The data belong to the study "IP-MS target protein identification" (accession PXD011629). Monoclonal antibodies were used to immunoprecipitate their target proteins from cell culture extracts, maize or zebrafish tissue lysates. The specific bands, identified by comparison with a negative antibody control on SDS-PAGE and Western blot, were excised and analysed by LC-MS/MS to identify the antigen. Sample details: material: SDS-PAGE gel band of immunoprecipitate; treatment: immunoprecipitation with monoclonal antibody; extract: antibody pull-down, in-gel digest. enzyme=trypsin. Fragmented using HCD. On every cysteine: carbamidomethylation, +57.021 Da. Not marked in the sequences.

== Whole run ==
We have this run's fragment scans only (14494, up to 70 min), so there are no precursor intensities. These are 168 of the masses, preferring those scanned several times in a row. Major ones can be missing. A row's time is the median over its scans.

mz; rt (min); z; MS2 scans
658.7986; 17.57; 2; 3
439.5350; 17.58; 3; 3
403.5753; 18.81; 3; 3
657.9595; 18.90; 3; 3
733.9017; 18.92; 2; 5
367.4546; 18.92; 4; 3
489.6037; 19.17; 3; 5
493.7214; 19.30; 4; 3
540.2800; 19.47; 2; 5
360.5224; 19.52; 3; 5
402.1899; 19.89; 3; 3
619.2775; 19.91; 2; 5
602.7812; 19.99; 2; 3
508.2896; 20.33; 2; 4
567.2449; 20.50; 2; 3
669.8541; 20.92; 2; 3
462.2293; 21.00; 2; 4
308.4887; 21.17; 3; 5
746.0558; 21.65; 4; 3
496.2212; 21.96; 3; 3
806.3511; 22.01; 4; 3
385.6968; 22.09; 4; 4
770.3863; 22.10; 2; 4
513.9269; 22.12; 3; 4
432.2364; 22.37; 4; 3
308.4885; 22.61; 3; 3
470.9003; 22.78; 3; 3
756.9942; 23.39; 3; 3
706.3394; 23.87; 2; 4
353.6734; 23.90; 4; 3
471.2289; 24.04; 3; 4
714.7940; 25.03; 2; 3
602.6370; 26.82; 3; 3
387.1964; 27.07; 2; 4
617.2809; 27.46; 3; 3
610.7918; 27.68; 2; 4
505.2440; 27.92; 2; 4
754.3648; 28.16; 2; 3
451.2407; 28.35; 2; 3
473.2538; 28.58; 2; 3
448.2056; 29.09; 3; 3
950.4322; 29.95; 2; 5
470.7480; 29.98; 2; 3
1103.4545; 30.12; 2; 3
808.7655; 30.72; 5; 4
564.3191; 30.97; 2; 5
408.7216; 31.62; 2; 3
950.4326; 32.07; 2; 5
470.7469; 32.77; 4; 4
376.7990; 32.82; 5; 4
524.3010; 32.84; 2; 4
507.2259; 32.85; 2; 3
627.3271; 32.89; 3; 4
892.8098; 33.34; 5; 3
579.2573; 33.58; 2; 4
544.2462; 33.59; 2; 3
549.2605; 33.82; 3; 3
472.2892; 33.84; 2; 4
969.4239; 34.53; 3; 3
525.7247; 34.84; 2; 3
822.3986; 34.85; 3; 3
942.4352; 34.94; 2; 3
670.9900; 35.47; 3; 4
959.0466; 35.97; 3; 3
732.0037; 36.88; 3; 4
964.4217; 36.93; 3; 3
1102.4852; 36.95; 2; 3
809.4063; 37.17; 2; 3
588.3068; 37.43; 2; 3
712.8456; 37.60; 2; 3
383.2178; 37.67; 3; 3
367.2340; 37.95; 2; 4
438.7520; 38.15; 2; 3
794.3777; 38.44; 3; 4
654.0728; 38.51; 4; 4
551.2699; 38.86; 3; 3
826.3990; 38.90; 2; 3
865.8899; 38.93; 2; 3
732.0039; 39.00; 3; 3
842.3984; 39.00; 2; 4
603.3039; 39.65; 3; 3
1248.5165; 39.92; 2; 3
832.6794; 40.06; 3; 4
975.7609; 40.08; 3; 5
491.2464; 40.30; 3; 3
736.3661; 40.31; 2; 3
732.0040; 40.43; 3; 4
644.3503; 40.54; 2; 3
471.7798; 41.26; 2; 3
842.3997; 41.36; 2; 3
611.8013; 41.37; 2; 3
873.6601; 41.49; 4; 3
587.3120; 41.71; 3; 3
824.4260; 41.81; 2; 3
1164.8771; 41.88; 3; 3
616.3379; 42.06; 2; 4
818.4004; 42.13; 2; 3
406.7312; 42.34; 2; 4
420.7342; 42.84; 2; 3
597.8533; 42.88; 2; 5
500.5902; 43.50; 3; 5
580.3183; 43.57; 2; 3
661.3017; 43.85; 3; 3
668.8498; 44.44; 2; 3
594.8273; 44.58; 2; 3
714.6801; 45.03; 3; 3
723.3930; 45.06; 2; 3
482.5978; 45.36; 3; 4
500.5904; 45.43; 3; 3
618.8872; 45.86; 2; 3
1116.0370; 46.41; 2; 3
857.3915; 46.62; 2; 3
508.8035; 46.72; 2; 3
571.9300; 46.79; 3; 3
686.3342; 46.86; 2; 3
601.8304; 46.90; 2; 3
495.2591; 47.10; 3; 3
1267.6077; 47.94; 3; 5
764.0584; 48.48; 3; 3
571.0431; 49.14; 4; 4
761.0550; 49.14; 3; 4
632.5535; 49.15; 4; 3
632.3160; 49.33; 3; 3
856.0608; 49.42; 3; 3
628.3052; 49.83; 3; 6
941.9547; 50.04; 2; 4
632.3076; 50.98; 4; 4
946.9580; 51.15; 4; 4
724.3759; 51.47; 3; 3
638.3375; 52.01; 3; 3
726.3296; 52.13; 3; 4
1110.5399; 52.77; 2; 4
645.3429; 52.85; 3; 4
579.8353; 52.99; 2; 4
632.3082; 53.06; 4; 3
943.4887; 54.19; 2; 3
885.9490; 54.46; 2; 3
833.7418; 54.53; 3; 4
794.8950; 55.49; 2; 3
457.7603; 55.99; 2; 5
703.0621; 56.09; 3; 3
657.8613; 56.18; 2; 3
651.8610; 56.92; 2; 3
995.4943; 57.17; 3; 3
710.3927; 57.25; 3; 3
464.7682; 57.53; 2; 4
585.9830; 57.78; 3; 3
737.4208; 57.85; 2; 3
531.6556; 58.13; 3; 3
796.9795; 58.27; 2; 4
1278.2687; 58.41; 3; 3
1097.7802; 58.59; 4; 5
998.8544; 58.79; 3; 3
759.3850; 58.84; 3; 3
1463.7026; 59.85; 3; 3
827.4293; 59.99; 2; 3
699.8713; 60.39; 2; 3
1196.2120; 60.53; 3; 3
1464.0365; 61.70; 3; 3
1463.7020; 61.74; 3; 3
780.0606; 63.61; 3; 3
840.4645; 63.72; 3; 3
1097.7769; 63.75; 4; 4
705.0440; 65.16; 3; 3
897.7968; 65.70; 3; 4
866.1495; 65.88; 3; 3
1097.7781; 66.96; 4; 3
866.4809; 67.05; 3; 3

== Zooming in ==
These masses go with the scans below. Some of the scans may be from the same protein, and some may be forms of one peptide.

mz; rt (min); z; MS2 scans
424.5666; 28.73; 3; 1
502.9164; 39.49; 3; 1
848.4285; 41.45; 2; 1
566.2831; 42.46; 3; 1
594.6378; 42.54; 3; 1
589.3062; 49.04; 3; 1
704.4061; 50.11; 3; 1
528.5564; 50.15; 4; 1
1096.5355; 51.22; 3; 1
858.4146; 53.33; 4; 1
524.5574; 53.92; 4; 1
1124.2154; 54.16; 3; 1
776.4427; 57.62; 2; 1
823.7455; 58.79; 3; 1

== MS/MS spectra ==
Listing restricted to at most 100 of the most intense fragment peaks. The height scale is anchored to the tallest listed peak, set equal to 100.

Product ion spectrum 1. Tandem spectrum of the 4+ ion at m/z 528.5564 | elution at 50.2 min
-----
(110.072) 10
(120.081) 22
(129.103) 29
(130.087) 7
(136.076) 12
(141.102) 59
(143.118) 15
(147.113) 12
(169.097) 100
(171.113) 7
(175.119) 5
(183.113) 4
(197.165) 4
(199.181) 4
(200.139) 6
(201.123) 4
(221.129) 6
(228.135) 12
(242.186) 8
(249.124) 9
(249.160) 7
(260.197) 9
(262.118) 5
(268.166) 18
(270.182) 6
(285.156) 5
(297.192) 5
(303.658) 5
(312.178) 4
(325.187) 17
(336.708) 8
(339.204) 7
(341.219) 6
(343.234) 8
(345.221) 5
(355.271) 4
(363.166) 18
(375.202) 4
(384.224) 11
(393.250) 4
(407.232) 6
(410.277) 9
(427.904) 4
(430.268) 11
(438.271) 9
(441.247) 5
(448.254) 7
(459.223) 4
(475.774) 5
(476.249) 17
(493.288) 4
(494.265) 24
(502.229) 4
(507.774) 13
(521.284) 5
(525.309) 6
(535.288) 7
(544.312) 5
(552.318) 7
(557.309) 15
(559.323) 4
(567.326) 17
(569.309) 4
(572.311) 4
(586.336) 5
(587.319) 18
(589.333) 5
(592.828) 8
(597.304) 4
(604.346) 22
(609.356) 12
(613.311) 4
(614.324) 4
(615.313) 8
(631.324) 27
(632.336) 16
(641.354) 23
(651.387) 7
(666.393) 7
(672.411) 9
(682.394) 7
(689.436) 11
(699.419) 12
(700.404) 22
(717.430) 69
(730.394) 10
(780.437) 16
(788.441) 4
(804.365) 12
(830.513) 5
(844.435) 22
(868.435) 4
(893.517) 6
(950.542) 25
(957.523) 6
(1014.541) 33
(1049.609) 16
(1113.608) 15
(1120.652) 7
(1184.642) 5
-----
Best candidate: LKTFNLIPAVGLNVHSM(ox)LK
P(correct): 99%
Protein: Large ribosomal subunit protein uL4m (MRPL4, Q9BYD3, Homo sapiens)
Peak annotations:
  147.113 y1+
  260.197 y2+
  407.232 y3+
  494.265 y4+
  631.324 y5+
  730.394 y6+
  844.435 y7+
  957.523 y8+
  1014.541 y9+
  507.774 y9++
  1113.608 y10+
  557.309 y10++
  1184.642 y11+
  592.828 y11++
  641.354 y12++
  427.904 y12+++
  242.186 b2+
  343.234 b3+
  604.346 b5+
  717.430 b6+
  830.513 b7+
  129.103 y1-H2O+
  130.087 y1-NH3+
  430.268 y4-CH4SO+
  567.326 y5-CH4SO+
  613.311 y5-H2O+
  666.393 y6-CH4SO+
  780.437 y7-CH4SO+
  893.517 y8-CH4SO+
  950.542 y9-CH4SO+
  475.774 y9-CH4SO++
  1049.609 y10-CH4SO+
  525.309 y10-CH4SO++
  1120.652 y11-CH4SO+
  609.356 y12-CH4SO++
  586.336 b5-H2O+
  587.319 b5-NH3+
  699.419 b6-H2O+
  700.404 b6-NH3+
  689.436 a6+
  141.102 int(PA-CO)
  143.118 int(AV-CO)
  169.097 int(PA)
  171.113 int(AV)
  200.139 int(NL-CO)
  221.129 int(TF-CO)
  228.135 int(NL)
  249.124 int(TF)
  262.118 int(FN)
  268.166 int(PAV)
  270.182 int(VGL)
  285.156 int(GLN)
  325.187 int(PAVG)
  341.219 int(NLI)
  363.166 int(TFN)
  375.202 int(FNL)
  384.224 int(VGLN)
  438.271 int(NLIP)
  476.249 int(TFNL)
  552.318 int(PAVGLN)
  110.072 imm(H)
  120.081 imm(F)

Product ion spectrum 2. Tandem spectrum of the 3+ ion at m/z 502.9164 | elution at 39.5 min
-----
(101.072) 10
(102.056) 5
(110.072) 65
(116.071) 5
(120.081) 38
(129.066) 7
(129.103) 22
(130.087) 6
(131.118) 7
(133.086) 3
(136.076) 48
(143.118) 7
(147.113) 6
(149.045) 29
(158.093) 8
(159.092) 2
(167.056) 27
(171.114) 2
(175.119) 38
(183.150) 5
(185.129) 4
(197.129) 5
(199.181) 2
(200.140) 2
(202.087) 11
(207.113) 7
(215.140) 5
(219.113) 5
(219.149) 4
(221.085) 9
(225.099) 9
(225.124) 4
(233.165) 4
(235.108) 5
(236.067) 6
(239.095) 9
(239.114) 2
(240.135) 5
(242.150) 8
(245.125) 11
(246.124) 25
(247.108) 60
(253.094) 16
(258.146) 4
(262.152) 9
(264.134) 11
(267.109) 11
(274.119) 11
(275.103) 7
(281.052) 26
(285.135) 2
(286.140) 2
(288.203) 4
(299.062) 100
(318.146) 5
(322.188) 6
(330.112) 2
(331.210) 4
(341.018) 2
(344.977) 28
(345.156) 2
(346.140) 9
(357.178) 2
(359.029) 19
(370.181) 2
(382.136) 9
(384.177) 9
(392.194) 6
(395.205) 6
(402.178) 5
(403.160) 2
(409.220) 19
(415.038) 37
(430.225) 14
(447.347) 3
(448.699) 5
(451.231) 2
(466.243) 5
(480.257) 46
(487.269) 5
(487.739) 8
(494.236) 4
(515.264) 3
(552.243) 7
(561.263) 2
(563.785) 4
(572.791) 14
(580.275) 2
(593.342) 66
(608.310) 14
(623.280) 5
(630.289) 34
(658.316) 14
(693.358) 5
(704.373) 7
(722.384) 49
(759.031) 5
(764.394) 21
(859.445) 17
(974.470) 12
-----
Best candidate: QYAGLDHELAFSR
P(correct): 99%
Protein: Sigma non-opioid intracellular receptor 1 (SIGMAR1, Q99720, Homo sapiens)
Peak annotations:
  175.119 y1+
  262.152 y2+
  409.220 y3+
  480.257 y4+
  593.342 y5+
  722.384 y6+
  859.445 y7+
  430.225 y7++
  974.470 y8+
  487.739 y8++
  572.791 y10++
  608.310 y11++
  158.093 y1-NH3+
  245.125 y2-NH3+
  392.194 y3-NH3+
  704.373 y6-H2O+
  563.785 y10-H2O++
  274.119 b2-H2O+
  275.103 b2-NH3+
  345.156 b3-H2O+
  346.140 b3-NH3+
  402.178 b4-H2O+
  403.160 b4-NH3+
  515.264 b5-H2O+
  630.289 b6-H2O+
  384.177 b7-H2O++
  448.699 b8-H2O++
  101.072 a1+
  264.134 a2+
  129.066 int(AG)
  143.118 int(GL-CO)
  171.114 int(GL)
  185.129 int(LA)
  207.113 int(YA-CO)
  219.113 int(AF)
  225.099 int(DH-CO)
  235.108 int(YA)
  239.114 int(HE-CO)
  242.150 int(AGL)
  253.094 int(DH)
  267.109 int(HE)
  286.140 int(GLD)
  357.178 int(AGLD)
  382.136 int(DHE)
  451.231 int(HELA)
  102.056 imm(E)
  110.072 imm(H)
  120.081 imm(F)
  136.076 imm(Y)

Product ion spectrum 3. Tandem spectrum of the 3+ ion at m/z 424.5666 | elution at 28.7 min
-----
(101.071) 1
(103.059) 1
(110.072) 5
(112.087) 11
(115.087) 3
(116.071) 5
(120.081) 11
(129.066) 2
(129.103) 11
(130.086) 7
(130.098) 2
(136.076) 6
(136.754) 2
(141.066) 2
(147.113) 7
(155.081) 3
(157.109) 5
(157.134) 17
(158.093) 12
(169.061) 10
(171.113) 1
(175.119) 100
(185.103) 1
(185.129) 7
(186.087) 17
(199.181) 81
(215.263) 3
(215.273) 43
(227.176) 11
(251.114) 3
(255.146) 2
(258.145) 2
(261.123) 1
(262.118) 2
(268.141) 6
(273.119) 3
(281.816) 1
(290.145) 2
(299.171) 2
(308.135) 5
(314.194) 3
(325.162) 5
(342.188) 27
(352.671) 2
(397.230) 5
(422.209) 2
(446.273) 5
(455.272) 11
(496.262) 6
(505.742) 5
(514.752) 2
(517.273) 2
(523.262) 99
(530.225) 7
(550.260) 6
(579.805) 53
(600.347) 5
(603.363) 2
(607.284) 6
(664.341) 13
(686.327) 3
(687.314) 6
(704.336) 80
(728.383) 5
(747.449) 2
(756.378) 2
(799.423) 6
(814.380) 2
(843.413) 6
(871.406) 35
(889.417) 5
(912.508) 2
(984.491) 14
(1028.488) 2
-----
Best candidate: unassigned

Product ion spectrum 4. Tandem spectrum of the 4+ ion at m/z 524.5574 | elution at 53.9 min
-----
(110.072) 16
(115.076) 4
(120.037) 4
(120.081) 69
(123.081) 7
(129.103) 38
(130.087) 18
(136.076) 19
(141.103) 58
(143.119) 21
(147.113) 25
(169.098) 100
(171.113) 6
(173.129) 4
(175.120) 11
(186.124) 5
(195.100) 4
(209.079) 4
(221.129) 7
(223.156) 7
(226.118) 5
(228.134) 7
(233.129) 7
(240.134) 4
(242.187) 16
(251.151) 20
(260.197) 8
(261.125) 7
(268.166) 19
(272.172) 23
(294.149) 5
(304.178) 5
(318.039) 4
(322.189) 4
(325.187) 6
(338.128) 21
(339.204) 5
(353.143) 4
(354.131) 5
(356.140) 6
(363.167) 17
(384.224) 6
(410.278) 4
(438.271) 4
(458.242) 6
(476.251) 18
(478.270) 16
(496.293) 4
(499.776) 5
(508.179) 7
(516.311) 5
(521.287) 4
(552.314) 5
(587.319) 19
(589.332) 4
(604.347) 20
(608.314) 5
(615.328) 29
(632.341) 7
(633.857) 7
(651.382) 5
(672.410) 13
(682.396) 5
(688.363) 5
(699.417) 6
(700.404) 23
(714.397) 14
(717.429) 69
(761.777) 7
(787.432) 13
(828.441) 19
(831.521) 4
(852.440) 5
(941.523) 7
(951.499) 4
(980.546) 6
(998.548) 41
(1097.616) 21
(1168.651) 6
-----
Relative to scan 1, this peptide measures about 16.00 Da lighter. Shared peaks include that scan's b2+, b5+, b6+, y1+ and y2+. Shifted by that mass: scan 1's y4+ to 478.270, y5+ to 615.328, y6+ to 714.397, y7+ to 828.441, y8+ to 941.523.
Best candidate: LKTFNLIPAVGLNVHSMLK
P(correct): 99%
Protein: Large ribosomal subunit protein uL4m (MRPL4, Q9BYD3, Homo sapiens)
Peak annotations:
  147.113 y1+
  260.197 y2+
  478.270 y4+
  615.328 y5+
  714.397 y6+
  828.441 y7+
  941.523 y8+
  998.548 y9+
  499.776 y9++
  1097.616 y10+
  1168.651 y11+
  242.187 b2+
  604.347 b5+
  717.429 b6+
  129.103 y1-H2O+
  130.087 y1-NH3+
  587.319 b5-NH3+
  699.417 b6-H2O+
  700.404 b6-NH3+
  141.103 int(PA-CO)
  143.119 int(AV-CO)
  169.098 int(PA)
  171.113 int(AV)
  228.134 int(NL)
  268.166 int(PAV)
  325.187 int(PAVG)
  338.128 int(HSM-H2O)
  356.140 int(HSM)
  363.167 int(TFN)
  384.224 int(VGLN)
  438.271 int(NLIP)
  476.251 int(TFNL)
  552.314 int(PAVGLN)
  110.072 imm(H)
  120.081 imm(F)

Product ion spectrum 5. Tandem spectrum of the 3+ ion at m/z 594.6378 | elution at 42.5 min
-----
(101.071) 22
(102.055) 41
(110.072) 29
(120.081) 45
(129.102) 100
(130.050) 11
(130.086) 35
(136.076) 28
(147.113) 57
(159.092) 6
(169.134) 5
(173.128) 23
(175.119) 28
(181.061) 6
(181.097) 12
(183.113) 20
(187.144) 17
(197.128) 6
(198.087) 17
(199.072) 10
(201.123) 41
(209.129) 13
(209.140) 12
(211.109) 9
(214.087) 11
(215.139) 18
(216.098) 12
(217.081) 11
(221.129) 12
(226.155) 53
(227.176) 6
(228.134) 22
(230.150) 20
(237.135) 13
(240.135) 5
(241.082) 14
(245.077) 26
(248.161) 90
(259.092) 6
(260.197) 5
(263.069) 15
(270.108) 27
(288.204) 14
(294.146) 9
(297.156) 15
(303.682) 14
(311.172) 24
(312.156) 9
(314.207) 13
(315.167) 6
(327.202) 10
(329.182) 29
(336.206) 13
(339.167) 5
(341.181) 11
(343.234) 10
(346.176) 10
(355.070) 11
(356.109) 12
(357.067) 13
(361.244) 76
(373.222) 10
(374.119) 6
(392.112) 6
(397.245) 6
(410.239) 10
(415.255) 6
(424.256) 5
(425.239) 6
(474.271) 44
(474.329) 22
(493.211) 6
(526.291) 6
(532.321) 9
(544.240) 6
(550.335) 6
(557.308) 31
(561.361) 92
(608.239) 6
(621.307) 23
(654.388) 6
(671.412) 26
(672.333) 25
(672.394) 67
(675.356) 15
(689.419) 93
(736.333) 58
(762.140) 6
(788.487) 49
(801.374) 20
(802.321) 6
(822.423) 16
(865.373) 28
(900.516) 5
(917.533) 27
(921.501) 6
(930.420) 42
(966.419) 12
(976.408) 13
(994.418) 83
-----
Best candidate: KPTFM(ox)DEEVQSILTK
P(correct): 99%
Protein: Small ribosomal subunit protein mS22 (MRPS22, P82650, Homo sapiens)
Peak annotations:
  147.113 y1+
  248.161 y2+
  361.244 y3+
  474.329 y4+
  561.361 y5+
  689.419 y6+
  788.487 y7+
  917.533 y8+
  226.155 b2+
  327.202 b3+
  474.271 b4+
  621.307 b5+
  736.333 b6+
  865.373 b7+
  994.418 b8+
  129.102 y1-H2O+
  130.086 y1-NH3+
  230.150 y2-H2O+
  343.234 y3-H2O+
  671.412 y6-H2O+
  672.394 y6-NH3+
  336.206 y6-H2O++
  209.129 b2-NH3+
  557.308 b5-CH4SO+
  672.333 b6-CH4SO+
  801.374 b7-CH4SO+
  930.420 b8-CH4SO+
  976.408 b8-H2O+
  966.419 a8+
  173.128 int(SI-CO)
  183.113 int(SI-H2O)
  187.144 int(LT-CO)
  197.128 int(LT-H2O)
  198.087 int(QS-H2O)
  201.123 int(SI)
  215.139 int(LT)
  216.098 int(QS)
  217.081 int(DE-CO)
  227.176 int(IL)
  228.134 int(VQ)
  241.082 int(EE-H2O)
  245.077 int(DE)
  259.092 int(EE)
  263.069 int(M(ox)D)
  297.156 int(VQS-H2O)
  311.172 int(QSI-H2O)
  314.207 int(SIL)
  315.167 int(VQS)
  329.182 int(QSI)
  346.176 int(PTF)
  356.109 int(DEE-H2O)
  374.119 int(DEE)
  392.112 int(M(ox)DE)
  415.255 int(SILT)
  493.211 int(PTFM(ox))
  608.239 int(PTFM(ox)D)
  101.071 imm(Q)
  102.055 imm(E)
  120.081 imm(F)

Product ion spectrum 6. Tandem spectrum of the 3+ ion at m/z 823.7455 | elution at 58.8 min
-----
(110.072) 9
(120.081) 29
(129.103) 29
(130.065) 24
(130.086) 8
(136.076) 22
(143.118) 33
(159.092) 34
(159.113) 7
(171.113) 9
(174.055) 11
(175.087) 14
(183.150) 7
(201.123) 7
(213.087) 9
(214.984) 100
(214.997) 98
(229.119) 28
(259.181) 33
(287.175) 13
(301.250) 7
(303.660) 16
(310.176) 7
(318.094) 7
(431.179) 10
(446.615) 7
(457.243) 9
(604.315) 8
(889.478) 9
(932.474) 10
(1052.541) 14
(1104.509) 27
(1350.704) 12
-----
Best candidate: unknown

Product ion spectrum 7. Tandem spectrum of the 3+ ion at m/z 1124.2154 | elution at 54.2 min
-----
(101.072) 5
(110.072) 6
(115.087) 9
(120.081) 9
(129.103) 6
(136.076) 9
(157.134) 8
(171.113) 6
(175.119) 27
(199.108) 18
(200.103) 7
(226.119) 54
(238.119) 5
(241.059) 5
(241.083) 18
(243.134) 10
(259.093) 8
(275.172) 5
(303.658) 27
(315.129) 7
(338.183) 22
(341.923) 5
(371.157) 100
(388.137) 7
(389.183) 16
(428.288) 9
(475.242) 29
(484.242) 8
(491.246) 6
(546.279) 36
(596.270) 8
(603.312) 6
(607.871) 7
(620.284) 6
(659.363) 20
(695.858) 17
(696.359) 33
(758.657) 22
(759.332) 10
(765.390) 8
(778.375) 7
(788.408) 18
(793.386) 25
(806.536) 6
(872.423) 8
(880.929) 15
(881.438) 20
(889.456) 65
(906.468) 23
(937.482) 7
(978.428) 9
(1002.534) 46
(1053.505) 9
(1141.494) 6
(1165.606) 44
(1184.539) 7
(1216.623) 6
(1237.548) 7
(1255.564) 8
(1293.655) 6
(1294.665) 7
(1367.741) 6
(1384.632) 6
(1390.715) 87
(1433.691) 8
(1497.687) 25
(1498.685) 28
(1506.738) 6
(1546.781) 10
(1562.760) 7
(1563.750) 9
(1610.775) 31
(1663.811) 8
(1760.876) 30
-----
Best candidate: LAQDDLHIM(ox)DSLELPTGDPQYLTELAHYR
P(correct): 99%
Protein: Large ribosomal subunit protein uL4m (MRPL4, Q9BYD3, Homo sapiens)
Peak annotations:
  175.119 y1+
  338.183 y2+
  475.242 y3+
  546.279 y4+
  659.363 y5+
  788.408 y6+
  889.456 y7+
  1002.534 y8+
  1165.606 y9+
  1293.655 y10+
  1390.715 y11+
  695.858 y11++
  1562.760 y13+
  1663.811 y14+
  1760.876 y15+
  880.929 y15++
  937.482 y16++
  793.386 b7+
  906.468 b8+
  1053.505 b9+
  1255.564 b11+
  1497.687 b13+
  1610.775 b14+
  872.423 y7-NH3+
  1237.548 b11-H2O+
  1433.691 b13-CH4SO+
  1546.781 b14-CH4SO+
  157.134 a2+
  765.390 a7+
  171.113 int(PT-CO)
  199.108 int(PT)
  200.103 int(AQ)
  226.119 int(PQ)
  243.134 int(LE)
  315.129 int(AQD)
  371.157 int(PTGD)
  389.183 int(PQY)
  596.270 int(PTGDPQ)
  603.312 int(PQYLT)
  101.072 imm(Q)
  110.072 imm(H)
  136.076 imm(Y)
  881.438 y15++ iso1
  1294.665 y10+ iso1
  1498.685 b13+ iso1
  1563.750 y13+ iso1

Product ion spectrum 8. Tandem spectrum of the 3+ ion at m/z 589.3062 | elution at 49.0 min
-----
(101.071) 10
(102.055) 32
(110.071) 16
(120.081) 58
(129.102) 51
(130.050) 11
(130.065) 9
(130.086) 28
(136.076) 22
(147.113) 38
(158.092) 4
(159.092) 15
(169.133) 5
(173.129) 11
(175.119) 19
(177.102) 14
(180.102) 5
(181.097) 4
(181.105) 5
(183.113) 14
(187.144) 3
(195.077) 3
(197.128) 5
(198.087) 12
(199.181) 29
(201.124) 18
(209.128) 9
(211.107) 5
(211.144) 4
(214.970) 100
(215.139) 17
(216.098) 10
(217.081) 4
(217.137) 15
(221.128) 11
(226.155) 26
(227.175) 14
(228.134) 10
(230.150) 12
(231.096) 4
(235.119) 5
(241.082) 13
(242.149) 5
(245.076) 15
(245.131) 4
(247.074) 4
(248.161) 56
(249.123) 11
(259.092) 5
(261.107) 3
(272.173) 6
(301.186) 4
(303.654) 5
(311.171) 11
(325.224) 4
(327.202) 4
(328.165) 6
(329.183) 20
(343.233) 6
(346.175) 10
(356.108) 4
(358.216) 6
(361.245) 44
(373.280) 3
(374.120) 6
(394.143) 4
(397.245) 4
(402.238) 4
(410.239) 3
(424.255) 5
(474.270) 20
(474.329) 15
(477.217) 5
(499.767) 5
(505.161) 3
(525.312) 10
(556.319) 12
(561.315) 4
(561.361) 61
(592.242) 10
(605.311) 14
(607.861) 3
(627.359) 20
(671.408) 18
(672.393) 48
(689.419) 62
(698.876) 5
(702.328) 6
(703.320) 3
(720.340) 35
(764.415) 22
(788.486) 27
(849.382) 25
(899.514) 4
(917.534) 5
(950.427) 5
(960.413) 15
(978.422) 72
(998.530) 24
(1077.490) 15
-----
Compared with scan 5, the neutral mass is about 15.99 Da lighter. The peaks in common include scan 5's y1+, y2+, y3+, y4+, y5+, y6+, y7+ and y8+. Moved by the same mass: that scan's b5+ to 605.311, b6+ to 720.340, b7+ to 849.382, b8+ to 978.422.
Best candidate: KPTFMDEEVQSILTK
P(correct): 99%
Protein: Small ribosomal subunit protein mS22 (MRPS22, P82650, Homo sapiens)
Peak annotations:
  147.113 y1+
  248.161 y2+
  361.245 y3+
  474.329 y4+
  561.361 y5+
  689.419 y6+
  788.486 y7+
  917.534 y8+
  226.155 b2+
  327.202 b3+
  474.270 b4+
  605.311 b5+
  720.340 b6+
  849.382 b7+
  978.422 b8+
  1077.490 b9+
  129.102 y1-H2O+
  130.086 y1-NH3+
  230.150 y2-H2O+
  343.233 y3-H2O+
  671.408 y6-H2O+
  672.393 y6-NH3+
  899.514 y8-H2O+
  209.128 b2-NH3+
  702.328 b6-H2O+
  960.413 b8-H2O+
  950.427 a8+
  173.129 int(SI-CO)
  183.113 int(SI-H2O)
  187.144 int(LT-CO)
  197.128 int(LT-H2O)
  198.087 int(QS-H2O)
  201.124 int(SI)
  215.139 int(LT)
  216.098 int(QS)
  217.081 int(DE-CO)
  221.128 int(TF-CO)
  228.134 int(VQ)
  231.096 int(EE-CO)
  241.082 int(EE-H2O)
  245.076 int(DE)
  247.074 int(MD)
  249.123 int(TF)
  259.092 int(EE)
  311.171 int(QSI-H2O)
  328.165 int(PTF-H2O)
  329.183 int(QSI)
  346.175 int(PTF)
  356.108 int(DEE-H2O)
  374.120 int(DEE)
  394.143 int(FMD)
  477.217 int(PTFM)
  505.161 int(MDEE)
  592.242 int(PTFMD)
  101.071 imm(Q)
  102.055 imm(E)
  120.081 imm(F)
Likely interfering peptide: LLMLQNALTTM(ox)LPHHAGLNPR [z=4] - y1+ 175.119, b2+ 227.175, y2+ 272.173, b3+ 358.216, y5+ 556.319, y6+ 627.359, y7+ 764.415, y9+ 998.530

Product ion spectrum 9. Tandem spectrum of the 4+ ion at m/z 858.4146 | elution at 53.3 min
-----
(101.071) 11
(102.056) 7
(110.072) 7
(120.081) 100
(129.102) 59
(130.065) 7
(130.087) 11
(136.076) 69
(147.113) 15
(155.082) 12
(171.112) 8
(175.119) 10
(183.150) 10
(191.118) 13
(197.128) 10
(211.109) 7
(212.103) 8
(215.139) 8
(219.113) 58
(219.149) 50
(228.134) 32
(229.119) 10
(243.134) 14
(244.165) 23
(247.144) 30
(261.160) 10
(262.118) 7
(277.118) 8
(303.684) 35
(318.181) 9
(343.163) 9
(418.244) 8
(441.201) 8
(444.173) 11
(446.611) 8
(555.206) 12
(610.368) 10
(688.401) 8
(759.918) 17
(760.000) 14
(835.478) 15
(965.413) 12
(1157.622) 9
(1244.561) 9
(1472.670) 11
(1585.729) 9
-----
Best candidate: none found

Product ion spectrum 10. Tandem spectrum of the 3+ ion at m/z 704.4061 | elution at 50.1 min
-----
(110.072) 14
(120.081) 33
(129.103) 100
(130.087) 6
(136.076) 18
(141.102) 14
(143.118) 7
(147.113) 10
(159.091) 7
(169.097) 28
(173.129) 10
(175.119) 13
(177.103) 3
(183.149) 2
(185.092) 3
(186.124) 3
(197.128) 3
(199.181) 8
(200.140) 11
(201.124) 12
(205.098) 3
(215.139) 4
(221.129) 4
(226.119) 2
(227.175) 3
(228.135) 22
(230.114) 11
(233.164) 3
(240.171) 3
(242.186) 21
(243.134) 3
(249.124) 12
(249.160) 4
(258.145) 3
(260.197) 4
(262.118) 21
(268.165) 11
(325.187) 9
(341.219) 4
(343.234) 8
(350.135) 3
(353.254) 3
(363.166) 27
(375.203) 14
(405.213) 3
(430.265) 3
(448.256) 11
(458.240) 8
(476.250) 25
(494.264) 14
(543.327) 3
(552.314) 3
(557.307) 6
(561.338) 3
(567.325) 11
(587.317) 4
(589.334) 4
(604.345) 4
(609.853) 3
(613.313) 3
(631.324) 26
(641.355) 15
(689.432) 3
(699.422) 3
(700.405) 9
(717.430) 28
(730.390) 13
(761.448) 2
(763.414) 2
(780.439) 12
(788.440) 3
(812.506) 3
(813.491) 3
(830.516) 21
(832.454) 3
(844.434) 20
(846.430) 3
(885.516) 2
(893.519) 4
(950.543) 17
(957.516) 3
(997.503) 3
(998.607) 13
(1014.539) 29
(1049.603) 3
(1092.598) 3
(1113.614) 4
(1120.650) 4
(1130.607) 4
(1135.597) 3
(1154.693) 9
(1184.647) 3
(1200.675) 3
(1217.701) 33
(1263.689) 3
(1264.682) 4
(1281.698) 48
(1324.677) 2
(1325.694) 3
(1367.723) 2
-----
The same neutral mass as scan 1, in a different charge state and at about the same time. Recurring here: that scan's y6+, y7+, y8+, y9+, y10+, y10++, y11+ and y12++.
Best candidate: LKTFNLIPAVGLNVHSM(ox)LK
P(correct): 99%
Protein: Large ribosomal subunit protein uL4m (MRPL4, Q9BYD3, Homo sapiens)
Peak annotations:
  147.113 y1+
  260.197 y2+
  494.264 y4+
  631.324 y5+
  730.390 y6+
  844.434 y7+
  957.516 y8+
  1014.539 y9+
  1113.614 y10+
  557.307 y10++
  1184.647 y11+
  1281.698 y12+
  641.355 y12++
  242.186 b2+
  343.234 b3+
  604.345 b5+
  717.430 b6+
  830.516 b7+
  998.607 b9+
  1154.693 b11+
  129.103 y1-H2O+
  130.087 y1-NH3+
  430.265 y4-CH4SO+
  476.250 y4-H2O+
  567.325 y5-CH4SO+
  613.313 y5-H2O+
  780.439 y7-CH4SO+
  893.519 y8-CH4SO+
  950.543 y9-CH4SO+
  1120.650 y11-CH4SO+
  1217.701 y12-CH4SO+
  1263.689 y12-H2O+
  1264.682 y12-NH3+
  587.317 b5-NH3+
  699.422 b6-H2O+
  700.405 b6-NH3+
  812.506 b7-H2O+
  813.491 b7-NH3+
  689.432 a6+
  141.102 int(PA-CO)
  169.097 int(PA)
  199.181 int(LI-CO)
  200.140 int(NL-CO)
  221.129 int(TF-CO)
  227.175 int(LI)
  228.135 int(NL)
  249.124 int(TF)
  262.118 int(FN)
  268.165 int(PAV)
  325.187 int(PAVG)
  341.219 int(NLI)
  363.166 int(TFN)
  375.203 int(FNL)
  552.314 int(PAVGLN)
  110.072 imm(H)
  120.081 imm(F)

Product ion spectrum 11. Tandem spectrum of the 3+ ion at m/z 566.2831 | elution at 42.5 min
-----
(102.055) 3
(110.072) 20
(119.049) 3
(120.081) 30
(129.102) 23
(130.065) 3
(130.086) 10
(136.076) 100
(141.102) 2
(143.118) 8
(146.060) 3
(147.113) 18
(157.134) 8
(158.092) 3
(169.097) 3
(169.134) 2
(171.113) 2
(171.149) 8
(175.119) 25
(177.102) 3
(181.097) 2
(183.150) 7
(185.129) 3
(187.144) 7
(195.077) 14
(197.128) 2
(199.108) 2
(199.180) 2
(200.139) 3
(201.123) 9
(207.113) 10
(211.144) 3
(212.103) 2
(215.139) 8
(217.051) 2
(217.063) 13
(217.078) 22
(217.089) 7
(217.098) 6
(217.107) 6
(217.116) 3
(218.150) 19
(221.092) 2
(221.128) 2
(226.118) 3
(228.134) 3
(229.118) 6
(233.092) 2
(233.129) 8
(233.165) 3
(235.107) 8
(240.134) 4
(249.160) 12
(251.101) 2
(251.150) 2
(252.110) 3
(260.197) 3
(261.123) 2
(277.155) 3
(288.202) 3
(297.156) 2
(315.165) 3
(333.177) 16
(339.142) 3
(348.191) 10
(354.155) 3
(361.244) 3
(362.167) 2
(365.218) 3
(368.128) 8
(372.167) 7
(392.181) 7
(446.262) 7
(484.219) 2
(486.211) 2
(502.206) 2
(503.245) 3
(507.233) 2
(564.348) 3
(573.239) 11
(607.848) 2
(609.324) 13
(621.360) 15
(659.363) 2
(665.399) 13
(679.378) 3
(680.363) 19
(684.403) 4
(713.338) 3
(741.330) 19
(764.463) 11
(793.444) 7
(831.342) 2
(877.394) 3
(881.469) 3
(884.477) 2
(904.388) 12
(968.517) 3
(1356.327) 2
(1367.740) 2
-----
Best candidate: AYHNSPAYLAYIN(deam)AK
P(correct): 99%
Protein: SWI/SNF-related matrix-associated actin-dependent regulator of chromatin subfamily E member 1 (SMARCE1, Q969G3, Homo sapiens)
Peak annotations:
  147.113 y1+
  218.150 y2+
  333.177 y3+
  446.262 y4+
  609.324 y5+
  680.363 y6+
  793.444 y7+
  235.107 b2+
  372.167 b3+
  486.211 b4+
  573.239 b5+
  741.330 b7+
  904.388 b8+
  129.102 y1-H2O+
  130.086 y1-NH3+
  200.139 y2-H2O+
  201.123 y2-NH3+
  315.165 y3-H2O+
  217.098 b2-H2O+
  354.155 b3-H2O+
  362.167 b7-H2O++
  207.113 a2+
  713.338 a7+
  141.102 int(PA-CO)
  157.134 int(LA-CO)
  169.097 int(PA)
  185.129 int(LA)
  229.118 int(IN(deam))
  249.160 int(YL-CO)
  252.110 int(HN)
  277.155 int(YL)
  339.142 int(HNS)
  348.191 int(AYL)
  392.181 int(YIN(deam))
  502.206 int(YHNS)
  110.072 imm(H)
  136.076 imm(Y)

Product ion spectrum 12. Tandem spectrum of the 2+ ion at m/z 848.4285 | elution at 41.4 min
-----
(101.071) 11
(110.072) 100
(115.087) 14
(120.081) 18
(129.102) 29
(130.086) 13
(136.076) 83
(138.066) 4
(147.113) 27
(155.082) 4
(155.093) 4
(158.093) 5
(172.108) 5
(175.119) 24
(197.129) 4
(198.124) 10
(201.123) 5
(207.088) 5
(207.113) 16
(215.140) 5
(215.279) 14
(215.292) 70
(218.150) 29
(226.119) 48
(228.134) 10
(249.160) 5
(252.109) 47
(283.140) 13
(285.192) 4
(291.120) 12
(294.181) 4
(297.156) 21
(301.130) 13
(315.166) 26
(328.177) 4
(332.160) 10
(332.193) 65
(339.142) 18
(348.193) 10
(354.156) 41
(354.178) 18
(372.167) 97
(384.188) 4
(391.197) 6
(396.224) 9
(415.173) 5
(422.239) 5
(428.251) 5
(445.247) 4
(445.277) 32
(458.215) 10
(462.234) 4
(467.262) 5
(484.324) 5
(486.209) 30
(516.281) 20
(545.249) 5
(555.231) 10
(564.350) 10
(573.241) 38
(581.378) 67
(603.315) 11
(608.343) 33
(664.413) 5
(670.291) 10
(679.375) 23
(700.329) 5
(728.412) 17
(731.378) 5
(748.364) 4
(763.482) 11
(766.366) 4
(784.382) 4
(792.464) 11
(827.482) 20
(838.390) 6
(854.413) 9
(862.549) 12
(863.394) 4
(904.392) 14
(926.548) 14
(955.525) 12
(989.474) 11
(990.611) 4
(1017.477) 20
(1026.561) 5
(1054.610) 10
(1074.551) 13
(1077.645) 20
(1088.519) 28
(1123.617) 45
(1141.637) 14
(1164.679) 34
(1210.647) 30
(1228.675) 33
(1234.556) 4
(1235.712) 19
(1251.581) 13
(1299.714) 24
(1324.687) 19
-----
Against scan 11, the neutral mass is about 0.99 Da lighter. Shared peaks include scan 11's b3+, b4+, b5+, b8+, y1+ and y2+. Moved by the same mass: scan 11's y3+ to 332.193, y4+ to 445.277, y5+ to 608.343, y6+ to 679.375, y7+ to 792.464.
Best candidate: AYHNSPAYLAYINAK
P(correct): 99%
Protein: SWI/SNF-related matrix-associated actin-dependent regulator of chromatin subfamily E member 1 (SMARCE1, Q969G3, Homo sapiens)
Peak annotations:
  147.113 y1+
  218.150 y2+
  332.193 y3+
  445.277 y4+
  608.343 y5+
  679.375 y6+
  792.464 y7+
  955.525 y8+
  1026.561 y9+
  1123.617 y10+
  1210.647 y11+
  1324.687 y12+
  731.378 y13++
  372.167 b3+
  486.209 b4+
  573.241 b5+
  670.291 b6+
  904.392 b8+
  1017.477 b9+
  1088.519 b10+
  1251.581 b11+
  129.102 y1-H2O+
  130.086 y1-NH3+
  201.123 y2-NH3+
  315.166 y3-NH3+
  428.251 y4-NH3+
  354.156 b3-H2O+
  555.231 b5-H2O+
  1234.556 b11-NH3+
  766.366 b14-H2O++
  207.113 a2+
  458.215 a4+
  545.249 a5+
  228.134 int(IN)
  252.109 int(HN)
  301.130 int(YH)
  332.160 int(PAY)
  339.142 int(HNS)
  348.193 int(AYL)
  391.197 int(YIN)
  415.173 int(YHN)
  445.247 int(PAYL)
  462.234 int(AYIN)
  516.281 int(PAYLA)
  110.072 imm(H)
  136.076 imm(Y)

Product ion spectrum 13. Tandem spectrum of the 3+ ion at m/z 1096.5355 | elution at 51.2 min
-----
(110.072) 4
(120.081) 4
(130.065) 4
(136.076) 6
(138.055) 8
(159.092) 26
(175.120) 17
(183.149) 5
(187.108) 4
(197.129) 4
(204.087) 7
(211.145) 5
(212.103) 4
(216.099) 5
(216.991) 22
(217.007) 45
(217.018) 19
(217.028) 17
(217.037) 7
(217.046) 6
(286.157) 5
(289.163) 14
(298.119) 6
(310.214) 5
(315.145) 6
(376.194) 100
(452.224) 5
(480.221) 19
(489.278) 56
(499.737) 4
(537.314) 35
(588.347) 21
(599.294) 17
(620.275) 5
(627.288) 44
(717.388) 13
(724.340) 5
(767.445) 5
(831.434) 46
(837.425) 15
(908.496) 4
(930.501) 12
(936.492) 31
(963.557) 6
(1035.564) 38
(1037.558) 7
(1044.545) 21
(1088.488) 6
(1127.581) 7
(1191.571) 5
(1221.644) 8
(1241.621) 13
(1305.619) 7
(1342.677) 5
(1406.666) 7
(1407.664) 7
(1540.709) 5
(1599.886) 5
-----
Best candidate: LNDHFPLVVWQTGSGTQTNM(ox)NVNEVISNR at M+1
P(correct): 90%
Protein: Fumarate hydratase, mitochondrial (FH, P07954, Homo sapiens)
Peak annotations:
  175.120 y1+
  289.163 y2+
  376.194 y3+
  489.278 y4+
  588.347 y5+
  717.388 y6+
  831.434 y7+
  930.501 y8+
  1044.545 y9+
  1191.571 y10+
  1305.619 y11+
  1406.666 y12+
  480.221 b4+
  627.288 b5+
  724.340 b6+
  837.425 b7+
  936.492 b8+
  1035.564 b9+
  1221.644 b10+
  1127.581 y10-CH4SO+
  1241.621 y11-CH4SO+
  1342.677 y12-CH4SO+
  452.224 a4+
  599.294 a5+
  908.496 a8+
  183.149 int(PL-CO)
  211.145 int(PL)
  216.099 int(TN)
  286.157 int(VW)
  310.214 int(PLV)
  315.145 int(WQ)
  110.072 imm(H)
  120.081 imm(F)
  159.092 imm(W)
  1407.664 y12+ iso1

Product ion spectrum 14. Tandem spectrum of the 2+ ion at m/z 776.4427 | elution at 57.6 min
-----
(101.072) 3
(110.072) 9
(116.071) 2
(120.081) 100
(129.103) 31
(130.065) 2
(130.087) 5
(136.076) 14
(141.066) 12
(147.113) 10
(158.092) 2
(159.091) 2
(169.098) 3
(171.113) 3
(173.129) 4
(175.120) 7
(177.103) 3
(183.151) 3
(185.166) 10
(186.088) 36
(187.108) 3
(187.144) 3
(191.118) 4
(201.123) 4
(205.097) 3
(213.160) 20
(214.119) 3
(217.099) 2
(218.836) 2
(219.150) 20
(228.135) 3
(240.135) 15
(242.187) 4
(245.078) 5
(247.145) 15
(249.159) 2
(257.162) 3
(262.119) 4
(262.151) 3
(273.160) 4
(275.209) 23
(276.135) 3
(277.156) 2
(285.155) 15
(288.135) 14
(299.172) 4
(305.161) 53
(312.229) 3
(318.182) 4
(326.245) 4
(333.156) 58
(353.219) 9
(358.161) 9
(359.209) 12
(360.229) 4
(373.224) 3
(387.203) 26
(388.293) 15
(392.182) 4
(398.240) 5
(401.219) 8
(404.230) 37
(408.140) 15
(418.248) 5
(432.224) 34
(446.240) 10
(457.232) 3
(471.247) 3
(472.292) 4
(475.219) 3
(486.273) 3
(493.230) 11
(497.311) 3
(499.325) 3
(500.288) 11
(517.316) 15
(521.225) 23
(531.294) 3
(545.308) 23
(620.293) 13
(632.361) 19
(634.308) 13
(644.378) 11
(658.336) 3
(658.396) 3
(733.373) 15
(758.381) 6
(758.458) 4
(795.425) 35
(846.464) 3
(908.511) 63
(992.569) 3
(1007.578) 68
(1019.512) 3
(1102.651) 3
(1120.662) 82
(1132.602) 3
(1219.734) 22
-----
Best candidate: not identified

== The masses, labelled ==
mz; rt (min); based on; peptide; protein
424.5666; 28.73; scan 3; not assigned; -
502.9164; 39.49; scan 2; QYAGLDHELAFSR; SIGMAR1
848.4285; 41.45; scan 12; AYHNSPAYLAYINAK; SMARCE1
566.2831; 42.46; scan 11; AYHNSPAYLAYIN(deam)AK; SMARCE1
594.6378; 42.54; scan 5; KPTFM(ox)DEEVQSILTK; MRPS22
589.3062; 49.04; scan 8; KPTFMDEEVQSILTK; MRPS22
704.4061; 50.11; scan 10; LKTFNLIPAVGLNVHSM(ox)LK; MRPL4
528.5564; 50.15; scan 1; LKTFNLIPAVGLNVHSM(ox)LK; MRPL4
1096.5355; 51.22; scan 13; LNDHFPLVVWQTGSGTQTNM(ox)NVNEVISNR at M+1; FH
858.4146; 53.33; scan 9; not assigned; -
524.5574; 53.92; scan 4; LKTFNLIPAVGLNVHSMLK; MRPL4
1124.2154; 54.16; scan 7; LAQDDLHIM(ox)DSLELPTGDPQYLTELAHYR; MRPL4
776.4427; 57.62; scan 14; not assigned; -
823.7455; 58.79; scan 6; not assigned; -

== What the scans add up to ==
- Scans 1, 4, 7 and 10: 2 peptides of Large ribosomal subunit protein uL4m (MRPL4, Q9BYD3, Homo sapiens). These scans cover residues 182-210 and 237-255 of its 311 residues.